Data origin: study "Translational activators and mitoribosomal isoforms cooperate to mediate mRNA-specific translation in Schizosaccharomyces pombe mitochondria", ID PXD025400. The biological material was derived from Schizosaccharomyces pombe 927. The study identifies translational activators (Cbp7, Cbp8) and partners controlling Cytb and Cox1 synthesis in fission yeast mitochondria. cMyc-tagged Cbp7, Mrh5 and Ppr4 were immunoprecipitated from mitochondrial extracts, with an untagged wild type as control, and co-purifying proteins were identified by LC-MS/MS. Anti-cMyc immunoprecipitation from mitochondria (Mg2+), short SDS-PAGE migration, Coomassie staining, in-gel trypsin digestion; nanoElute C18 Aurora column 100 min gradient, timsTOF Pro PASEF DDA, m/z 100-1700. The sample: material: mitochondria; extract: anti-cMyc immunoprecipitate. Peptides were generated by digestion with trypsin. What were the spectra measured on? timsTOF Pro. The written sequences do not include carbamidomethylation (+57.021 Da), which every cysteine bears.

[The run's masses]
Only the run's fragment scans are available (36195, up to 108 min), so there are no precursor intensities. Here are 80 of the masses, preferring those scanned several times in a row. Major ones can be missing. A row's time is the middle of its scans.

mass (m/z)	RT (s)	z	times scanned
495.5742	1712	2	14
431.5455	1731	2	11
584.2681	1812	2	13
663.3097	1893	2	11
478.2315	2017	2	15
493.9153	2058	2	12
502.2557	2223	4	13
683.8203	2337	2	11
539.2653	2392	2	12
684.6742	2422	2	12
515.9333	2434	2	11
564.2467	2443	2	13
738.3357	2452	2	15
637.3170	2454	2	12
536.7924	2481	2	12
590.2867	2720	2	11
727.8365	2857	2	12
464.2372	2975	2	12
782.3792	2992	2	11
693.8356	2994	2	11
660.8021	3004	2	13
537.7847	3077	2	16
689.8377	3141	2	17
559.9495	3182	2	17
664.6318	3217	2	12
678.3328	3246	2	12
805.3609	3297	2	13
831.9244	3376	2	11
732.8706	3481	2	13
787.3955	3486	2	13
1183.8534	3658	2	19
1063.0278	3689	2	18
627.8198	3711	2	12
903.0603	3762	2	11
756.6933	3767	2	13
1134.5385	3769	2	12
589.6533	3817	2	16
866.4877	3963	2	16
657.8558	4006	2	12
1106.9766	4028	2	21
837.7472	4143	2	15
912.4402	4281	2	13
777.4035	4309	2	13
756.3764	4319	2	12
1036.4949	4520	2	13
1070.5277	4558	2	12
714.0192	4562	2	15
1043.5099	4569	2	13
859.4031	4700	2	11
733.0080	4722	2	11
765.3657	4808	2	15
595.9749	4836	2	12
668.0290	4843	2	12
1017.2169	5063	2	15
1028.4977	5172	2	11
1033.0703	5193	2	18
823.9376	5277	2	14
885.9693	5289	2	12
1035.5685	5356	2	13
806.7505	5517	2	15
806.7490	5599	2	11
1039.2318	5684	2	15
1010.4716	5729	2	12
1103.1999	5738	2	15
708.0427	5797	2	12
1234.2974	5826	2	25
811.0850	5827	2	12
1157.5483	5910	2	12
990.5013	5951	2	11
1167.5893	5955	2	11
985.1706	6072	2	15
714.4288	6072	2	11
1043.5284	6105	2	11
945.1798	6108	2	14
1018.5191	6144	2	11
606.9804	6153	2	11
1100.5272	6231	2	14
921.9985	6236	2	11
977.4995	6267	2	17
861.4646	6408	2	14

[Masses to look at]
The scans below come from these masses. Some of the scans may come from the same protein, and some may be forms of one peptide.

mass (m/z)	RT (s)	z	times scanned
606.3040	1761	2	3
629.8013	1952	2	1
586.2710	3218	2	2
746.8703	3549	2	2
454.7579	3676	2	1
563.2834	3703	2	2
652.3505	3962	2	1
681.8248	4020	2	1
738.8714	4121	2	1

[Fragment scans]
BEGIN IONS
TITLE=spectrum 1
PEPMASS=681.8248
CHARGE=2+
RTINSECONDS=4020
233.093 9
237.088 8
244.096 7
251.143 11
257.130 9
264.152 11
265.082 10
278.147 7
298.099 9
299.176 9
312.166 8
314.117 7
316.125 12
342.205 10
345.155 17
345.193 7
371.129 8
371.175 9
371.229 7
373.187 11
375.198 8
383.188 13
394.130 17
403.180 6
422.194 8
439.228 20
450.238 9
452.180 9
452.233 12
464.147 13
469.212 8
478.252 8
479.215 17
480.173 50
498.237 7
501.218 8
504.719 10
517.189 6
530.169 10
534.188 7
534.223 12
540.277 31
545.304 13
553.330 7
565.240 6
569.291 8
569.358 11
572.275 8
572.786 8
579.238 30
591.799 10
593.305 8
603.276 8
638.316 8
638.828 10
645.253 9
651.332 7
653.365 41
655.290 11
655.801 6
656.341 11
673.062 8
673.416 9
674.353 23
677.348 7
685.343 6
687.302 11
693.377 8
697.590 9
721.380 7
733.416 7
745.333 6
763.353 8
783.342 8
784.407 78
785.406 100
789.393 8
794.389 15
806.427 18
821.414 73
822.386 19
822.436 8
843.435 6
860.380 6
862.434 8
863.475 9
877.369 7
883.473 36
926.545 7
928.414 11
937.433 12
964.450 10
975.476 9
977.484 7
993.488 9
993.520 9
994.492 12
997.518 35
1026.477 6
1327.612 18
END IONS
Annotation:
| m/z | ion |
|---|---|
| 439.228 | y3 |
| 452.180 | a4 |
| 480.173 | b4 |
| 540.277 | y4 |
| 572.275 | y9-NH3++ |
| 579.238 | b5 |
| 653.365 | y5 |
| 784.407 | y6 |
| 883.473 | y7 |
| 997.518 | y8 |
Best candidate: DSYNVMLTTYR - very high
Protein: ATP-dependent helicase fft3 (fft3, O42861)

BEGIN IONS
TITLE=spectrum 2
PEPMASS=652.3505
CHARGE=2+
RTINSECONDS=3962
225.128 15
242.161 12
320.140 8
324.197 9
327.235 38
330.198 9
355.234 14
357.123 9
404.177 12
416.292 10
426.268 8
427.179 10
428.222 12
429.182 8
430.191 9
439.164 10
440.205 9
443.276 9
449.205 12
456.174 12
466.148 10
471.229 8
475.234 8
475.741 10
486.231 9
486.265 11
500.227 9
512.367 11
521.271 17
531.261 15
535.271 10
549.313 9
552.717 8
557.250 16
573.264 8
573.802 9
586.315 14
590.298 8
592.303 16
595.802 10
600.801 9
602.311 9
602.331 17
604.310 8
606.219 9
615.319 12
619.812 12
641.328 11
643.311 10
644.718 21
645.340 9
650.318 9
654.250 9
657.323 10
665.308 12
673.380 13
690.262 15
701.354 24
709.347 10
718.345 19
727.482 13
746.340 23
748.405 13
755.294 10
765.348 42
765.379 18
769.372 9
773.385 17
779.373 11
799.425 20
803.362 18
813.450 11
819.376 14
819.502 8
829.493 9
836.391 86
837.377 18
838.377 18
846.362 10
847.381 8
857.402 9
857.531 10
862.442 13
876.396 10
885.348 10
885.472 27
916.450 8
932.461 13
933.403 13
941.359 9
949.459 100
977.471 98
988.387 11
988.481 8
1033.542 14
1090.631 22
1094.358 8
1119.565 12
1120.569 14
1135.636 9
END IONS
Annotation:
| m/z | ion |
|---|---|
| 327.235 | a4 |
| 355.234 | b4 |
| 475.234 | y9++ |
| 521.271 | y5 |
| 586.315 | y6-CH4SO |
| 595.802 | y12++ |
| 650.318 | y6 |
| 765.348 | y7 |
| 836.391 | y8 |
| 949.459 | y9 |
| 1119.565 | y11 |
| 1120.569 | y11 13C |
Best candidate: LAGILADEM[+15.9949]GLGK - very high
Protein: ATP-dependent helicase fft3 (fft3, O42861)

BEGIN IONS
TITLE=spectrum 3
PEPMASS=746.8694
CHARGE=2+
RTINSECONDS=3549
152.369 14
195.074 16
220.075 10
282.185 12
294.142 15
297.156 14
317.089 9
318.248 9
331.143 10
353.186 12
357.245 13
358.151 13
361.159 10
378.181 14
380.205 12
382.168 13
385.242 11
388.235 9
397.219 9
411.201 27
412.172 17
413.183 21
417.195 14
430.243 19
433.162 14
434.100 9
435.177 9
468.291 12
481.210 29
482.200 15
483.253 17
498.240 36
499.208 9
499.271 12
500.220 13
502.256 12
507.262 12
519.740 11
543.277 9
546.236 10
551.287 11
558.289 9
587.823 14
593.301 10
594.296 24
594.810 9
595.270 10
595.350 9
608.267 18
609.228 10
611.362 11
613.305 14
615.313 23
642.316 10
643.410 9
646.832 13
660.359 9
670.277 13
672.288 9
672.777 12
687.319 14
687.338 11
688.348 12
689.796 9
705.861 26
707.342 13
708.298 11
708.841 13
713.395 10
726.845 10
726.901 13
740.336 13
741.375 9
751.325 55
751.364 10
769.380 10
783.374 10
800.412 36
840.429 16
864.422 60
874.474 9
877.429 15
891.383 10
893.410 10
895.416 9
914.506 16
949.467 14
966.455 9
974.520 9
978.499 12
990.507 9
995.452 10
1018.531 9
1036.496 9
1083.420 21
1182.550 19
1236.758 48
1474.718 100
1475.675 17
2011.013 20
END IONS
Annotation:
| m/z | ion |
|---|---|
| 297.156 | b3-H2O |
| 411.201 | b4-H2O |
| 498.240 | b5-H2O |
| 499.208 | b5-NH3 |
| 507.262 | y4 |
| 751.325 | y6 |
| 800.412 | y7-CH4SO |
| 864.422 | y7 |
| 1182.550 | b11-NH3 |
Best candidate: QSVNSLLDENVM[+15.9949]K - high
Protein: ATP-dependent helicase fft3 (fft3, O42861)

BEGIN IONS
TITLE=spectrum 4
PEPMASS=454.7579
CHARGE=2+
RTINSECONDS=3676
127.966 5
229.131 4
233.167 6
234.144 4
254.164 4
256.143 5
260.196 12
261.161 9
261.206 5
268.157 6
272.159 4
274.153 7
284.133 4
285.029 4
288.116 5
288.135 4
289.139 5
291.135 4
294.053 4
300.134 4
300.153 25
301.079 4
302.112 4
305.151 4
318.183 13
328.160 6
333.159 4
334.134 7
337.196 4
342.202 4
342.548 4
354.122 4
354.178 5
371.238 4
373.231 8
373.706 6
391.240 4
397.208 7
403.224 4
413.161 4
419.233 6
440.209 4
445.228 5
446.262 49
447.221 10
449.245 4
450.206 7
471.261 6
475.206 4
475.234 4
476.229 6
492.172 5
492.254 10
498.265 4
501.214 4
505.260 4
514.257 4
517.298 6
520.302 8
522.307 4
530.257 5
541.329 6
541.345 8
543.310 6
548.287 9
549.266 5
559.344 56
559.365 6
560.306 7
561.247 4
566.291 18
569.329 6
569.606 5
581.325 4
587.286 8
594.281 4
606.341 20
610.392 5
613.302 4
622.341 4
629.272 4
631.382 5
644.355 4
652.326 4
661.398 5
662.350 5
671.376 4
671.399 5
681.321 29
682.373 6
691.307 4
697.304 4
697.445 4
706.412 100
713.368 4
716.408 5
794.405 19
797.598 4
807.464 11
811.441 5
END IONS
Annotation:
| m/z | ion |
|---|---|
| 260.196 | y2 |
| 300.153 | LGE internal |
| 318.183 | FLG internal |
| 446.262 | y4 |
| 447.221 | FLGE internal |
| 541.329 | y5-H2O |
| 559.344 | y5 |
| 706.412 | y6 |
| 807.464 | y7 |
Best candidate: TTFLGELK - very high
Protein: Golgi apparatus membrane protein tvp18 (tvp18, O74375)

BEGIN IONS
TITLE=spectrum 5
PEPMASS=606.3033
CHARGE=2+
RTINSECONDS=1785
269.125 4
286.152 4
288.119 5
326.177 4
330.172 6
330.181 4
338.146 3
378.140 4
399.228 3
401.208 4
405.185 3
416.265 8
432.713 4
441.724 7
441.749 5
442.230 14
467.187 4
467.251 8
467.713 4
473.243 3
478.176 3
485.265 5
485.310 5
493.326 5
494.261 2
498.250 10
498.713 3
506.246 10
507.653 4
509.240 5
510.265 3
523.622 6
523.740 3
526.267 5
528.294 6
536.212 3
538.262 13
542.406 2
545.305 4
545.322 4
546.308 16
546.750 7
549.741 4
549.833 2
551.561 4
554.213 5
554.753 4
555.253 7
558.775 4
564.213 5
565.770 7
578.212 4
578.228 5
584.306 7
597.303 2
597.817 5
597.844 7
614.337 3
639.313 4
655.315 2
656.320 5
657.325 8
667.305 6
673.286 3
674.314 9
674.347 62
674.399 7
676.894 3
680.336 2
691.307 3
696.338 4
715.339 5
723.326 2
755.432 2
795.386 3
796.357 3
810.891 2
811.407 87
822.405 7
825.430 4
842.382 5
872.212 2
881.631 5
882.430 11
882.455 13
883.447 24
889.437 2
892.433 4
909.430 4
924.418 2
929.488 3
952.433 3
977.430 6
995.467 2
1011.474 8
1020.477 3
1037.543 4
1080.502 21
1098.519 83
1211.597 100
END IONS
Annotation:
| m/z | ion |
|---|---|
| 286.152 | y2-NH3 |
| 288.119 | SEA internal |
| 338.146 | EAH internal |
| 401.208 | b4 |
| 416.265 | y3 |
| 441.724 | y7++ |
| 467.187 | EAHE internal |
| 506.246 | y8++ |
| 509.240 | HEEL internal |
| 510.265 | a5 |
| 538.262 | b5 |
| 545.305 | y4 |
| 597.303 | p-H2O++ |
| 639.313 | a6 |
| 657.325 | y5-NH3 |
| 667.305 | b6 |
| 674.347 | y5 |
| 796.357 | b7 |
| 811.407 | y6 |
| 909.430 | b8 |
| 1080.502 | y9-H2O |
| 1098.519 | y9 |
| 1211.597 | p |
Best candidate: ISEAHEELQR - very high
Protein: ADP-ribosylation factor 1 (arf1, P36579)

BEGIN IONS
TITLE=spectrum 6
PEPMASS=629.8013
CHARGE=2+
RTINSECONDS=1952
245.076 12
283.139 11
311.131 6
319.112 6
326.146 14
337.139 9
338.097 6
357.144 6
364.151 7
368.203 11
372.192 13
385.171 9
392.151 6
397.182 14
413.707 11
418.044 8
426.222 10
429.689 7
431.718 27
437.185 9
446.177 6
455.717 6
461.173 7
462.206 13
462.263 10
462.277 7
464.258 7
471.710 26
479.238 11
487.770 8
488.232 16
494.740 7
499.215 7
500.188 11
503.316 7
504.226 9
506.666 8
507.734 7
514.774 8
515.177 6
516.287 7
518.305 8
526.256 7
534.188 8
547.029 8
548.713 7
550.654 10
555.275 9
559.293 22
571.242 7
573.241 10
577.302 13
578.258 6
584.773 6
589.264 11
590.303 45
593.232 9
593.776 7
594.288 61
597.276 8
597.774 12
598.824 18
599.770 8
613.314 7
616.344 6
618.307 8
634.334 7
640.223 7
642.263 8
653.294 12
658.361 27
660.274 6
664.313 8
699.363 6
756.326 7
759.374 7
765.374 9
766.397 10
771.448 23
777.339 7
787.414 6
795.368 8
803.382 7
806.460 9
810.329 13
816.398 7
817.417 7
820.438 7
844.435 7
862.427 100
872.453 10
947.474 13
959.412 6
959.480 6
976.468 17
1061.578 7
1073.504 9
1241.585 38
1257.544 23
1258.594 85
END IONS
Annotation:
| m/z | ion |
|---|---|
| 283.139 | b3 |
| 326.146 | PNN internal |
| 397.182 | b4 |
| 431.718 | y8++ |
| 462.263 | y4 |
| 577.302 | y5 |
| 578.258 | b6-NH3 |
| 594.288 | y11++ |
| 765.374 | y7 |
| 862.427 | y8 |
| 976.468 | y9 |
| 1258.594 | p |
Best candidate: APNNPTSDSISR - very high
Protein: INO80 complex subunit 2 (ies2, O14210)

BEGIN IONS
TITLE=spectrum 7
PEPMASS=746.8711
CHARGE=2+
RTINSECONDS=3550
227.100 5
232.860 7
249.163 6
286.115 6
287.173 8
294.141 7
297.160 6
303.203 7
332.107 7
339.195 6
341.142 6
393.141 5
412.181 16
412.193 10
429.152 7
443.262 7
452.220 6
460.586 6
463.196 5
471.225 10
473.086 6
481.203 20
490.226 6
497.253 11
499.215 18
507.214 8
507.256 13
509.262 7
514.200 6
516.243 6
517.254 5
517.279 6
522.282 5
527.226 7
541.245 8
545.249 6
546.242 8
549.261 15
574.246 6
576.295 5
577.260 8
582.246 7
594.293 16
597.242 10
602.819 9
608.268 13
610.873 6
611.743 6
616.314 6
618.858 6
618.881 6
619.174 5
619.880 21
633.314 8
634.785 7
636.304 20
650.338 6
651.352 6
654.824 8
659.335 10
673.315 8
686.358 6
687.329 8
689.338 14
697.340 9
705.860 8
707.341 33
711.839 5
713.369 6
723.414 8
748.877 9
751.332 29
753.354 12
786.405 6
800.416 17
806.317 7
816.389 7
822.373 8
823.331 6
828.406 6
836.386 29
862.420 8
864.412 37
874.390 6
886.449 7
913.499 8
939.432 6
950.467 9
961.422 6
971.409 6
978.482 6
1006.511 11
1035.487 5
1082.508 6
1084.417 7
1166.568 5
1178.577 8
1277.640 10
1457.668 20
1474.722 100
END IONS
Same precursor as scan 3 and at about the same time. Recurring here: scan 3's y4, y6 and y7.
Annotation:
| m/z | ion |
|---|---|
| 287.173 | a3 |
| 297.160 | b3-H2O |
| 412.181 | b4-NH3 |
| 443.262 | y4-CH4SO |
| 499.215 | b5-NH3 |
| 507.256 | y4 |
| 516.243 | b5 |
| 636.304 | y5 |
| 687.329 | y6-CH4SO |
| 751.332 | y6 |
| 800.416 | y7-CH4SO |
| 864.412 | y7 |
| 913.499 | y8-CH4SO |
| 1082.508 | b10-H2O |
| 1178.577 | y10 |
| 1277.640 | y11 |
Best candidate: QSVNSLLDENVM[+15.9949]K - very high
Protein: ATP-dependent helicase fft3 (fft3, O42861)

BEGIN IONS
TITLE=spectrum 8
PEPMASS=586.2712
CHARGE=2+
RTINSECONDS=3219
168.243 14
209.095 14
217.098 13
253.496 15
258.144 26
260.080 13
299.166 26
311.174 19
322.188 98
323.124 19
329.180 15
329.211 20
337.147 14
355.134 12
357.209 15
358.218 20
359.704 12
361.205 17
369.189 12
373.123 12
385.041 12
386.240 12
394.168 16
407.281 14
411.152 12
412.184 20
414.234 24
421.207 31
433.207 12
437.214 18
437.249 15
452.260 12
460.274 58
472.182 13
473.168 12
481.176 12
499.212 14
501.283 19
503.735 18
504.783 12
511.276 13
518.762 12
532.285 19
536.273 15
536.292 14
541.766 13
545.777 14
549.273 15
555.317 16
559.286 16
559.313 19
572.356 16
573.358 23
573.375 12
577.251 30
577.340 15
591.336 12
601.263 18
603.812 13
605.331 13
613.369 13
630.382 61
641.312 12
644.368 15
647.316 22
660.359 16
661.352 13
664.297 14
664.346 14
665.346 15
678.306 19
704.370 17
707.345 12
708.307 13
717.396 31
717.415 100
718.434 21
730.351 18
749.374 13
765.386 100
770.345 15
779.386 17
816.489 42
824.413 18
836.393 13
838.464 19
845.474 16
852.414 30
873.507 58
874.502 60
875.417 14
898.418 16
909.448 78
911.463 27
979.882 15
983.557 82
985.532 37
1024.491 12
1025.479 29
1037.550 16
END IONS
Annotation:
| m/z | ion |
|---|---|
| 322.188 | y2 |
| 437.214 | y3 |
| 503.735 | y9-H2O++ |
| 536.273 | y4 |
| 647.316 | y5-NH3 |
| 664.346 | y5 |
| 765.386 | y6 |
| 852.414 | y7 |
| 909.448 | y8 |
Best candidate: FDGSTQVDFR - very high
Protein: ATP-dependent helicase fft3 (fft3, O42861)
Likely interfering peptide: VAQGVSGLVVDK (2+), giving y4 460.274, y5 573.358, y6 630.382, y7 717.415, y9 873.507

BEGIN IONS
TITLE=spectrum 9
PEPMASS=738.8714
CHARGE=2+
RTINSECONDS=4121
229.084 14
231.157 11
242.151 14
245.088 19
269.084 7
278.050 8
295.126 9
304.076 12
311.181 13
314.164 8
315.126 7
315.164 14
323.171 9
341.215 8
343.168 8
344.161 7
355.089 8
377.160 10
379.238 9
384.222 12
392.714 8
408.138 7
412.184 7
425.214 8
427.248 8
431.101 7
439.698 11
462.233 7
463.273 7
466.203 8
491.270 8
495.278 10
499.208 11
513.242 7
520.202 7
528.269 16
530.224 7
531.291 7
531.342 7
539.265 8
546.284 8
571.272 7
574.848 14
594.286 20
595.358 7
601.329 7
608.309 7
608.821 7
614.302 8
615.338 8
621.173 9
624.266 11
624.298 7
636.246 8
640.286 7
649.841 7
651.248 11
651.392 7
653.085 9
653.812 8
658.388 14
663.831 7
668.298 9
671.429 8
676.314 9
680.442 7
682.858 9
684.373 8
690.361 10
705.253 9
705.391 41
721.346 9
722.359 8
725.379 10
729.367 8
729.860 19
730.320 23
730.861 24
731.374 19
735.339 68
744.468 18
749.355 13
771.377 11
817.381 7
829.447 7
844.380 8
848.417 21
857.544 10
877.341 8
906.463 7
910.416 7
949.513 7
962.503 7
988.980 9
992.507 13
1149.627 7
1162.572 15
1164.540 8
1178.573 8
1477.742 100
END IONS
Against scan 3, the neutral mass is about 16.00 Da lighter. Shifted by that mass: that scan's y4 to 491.270, y6 to 735.339, y7 to 848.417.
Annotation:
| m/z | ion |
|---|---|
| 315.164 | b3 |
| 412.184 | b4-NH3 |
| 491.270 | y4 |
| 499.208 | b5-NH3 |
| 725.379 | b7-NH3 |
| 729.860 | p-H2O++ |
| 735.339 | y6 |
| 848.417 | y7 |
| 1162.572 | y10 |
Best candidate: QSVNSLLDENVMK - high
Protein: ATP-dependent helicase fft3 (fft3, O42861)

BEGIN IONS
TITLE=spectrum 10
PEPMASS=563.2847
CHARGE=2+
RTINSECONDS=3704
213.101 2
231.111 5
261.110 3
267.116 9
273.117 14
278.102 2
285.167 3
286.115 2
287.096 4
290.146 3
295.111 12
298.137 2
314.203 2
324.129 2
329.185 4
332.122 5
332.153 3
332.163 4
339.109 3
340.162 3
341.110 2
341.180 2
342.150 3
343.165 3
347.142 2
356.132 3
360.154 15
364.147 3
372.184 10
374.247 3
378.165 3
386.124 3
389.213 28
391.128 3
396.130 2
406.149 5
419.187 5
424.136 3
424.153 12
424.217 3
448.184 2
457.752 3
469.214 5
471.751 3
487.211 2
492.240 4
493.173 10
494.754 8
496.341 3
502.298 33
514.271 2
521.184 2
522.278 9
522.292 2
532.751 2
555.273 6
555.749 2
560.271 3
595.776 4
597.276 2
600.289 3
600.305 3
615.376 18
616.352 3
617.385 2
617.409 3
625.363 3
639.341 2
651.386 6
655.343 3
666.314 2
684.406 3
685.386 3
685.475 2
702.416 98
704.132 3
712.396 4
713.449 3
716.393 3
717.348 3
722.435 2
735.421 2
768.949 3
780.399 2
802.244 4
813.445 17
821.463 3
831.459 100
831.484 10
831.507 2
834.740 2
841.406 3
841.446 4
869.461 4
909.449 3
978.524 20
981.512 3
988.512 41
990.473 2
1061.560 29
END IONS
Annotation:
| m/z | ion |
|---|---|
| 231.111 | b2-CH4SO |
| 267.116 | a2 |
| 273.117 | y2-NH3 |
| 290.146 | y2 |
| 295.111 | b2 |
| 360.154 | b3-CH4SO |
| 372.184 | y3-NH3 |
| 389.213 | y3 |
| 424.153 | b3 |
| 493.173 | b4-H2O |
| 502.298 | y4 |
| 560.271 | b5-CH4SO |
| 615.376 | y5 |
| 684.406 | y6-H2O |
| 685.386 | y6-NH3 |
| 702.416 | y6 |
| 813.445 | y7-H2O |
| 831.459 | y7 |
| 978.524 | y8 |
Best candidate: M[+15.9949]FESIIVDR - very high
Protein: Golgi apparatus membrane protein tvp18 (tvp18, O74375)

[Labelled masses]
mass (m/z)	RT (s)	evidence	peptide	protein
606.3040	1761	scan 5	ISEAHEELQR	arf1
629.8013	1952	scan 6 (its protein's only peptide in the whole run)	APNNPTSDSISR	ies2 (rests on one peptide)
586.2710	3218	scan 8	FDGSTQVDFR	fft3
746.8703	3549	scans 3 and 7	QSVNSLLDENVM[+15.9949]K	fft3
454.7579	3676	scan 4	TTFLGELK	tvp18
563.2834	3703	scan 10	M[+15.9949]FESIIVDR	tvp18
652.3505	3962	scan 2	LAGILADEM[+15.9949]GLGK	fft3
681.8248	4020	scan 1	DSYNVMLTTYR	fft3
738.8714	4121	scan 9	QSVNSLLDENVMK	fft3

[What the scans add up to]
- Scans 1, 2, 3, 7, 8 and 9: 4 peptides of ATP-dependent helicase fft3 (fft3, O42861). These scans cover residues 406-418, 485-495, 650-662 and 807-816 of its 922 residues.
- Scans 4 and 10: 2 peptides of Golgi apparatus membrane protein tvp18 (tvp18, O74375). These scans cover residues 1-9 and 12-19 of its 164 residues.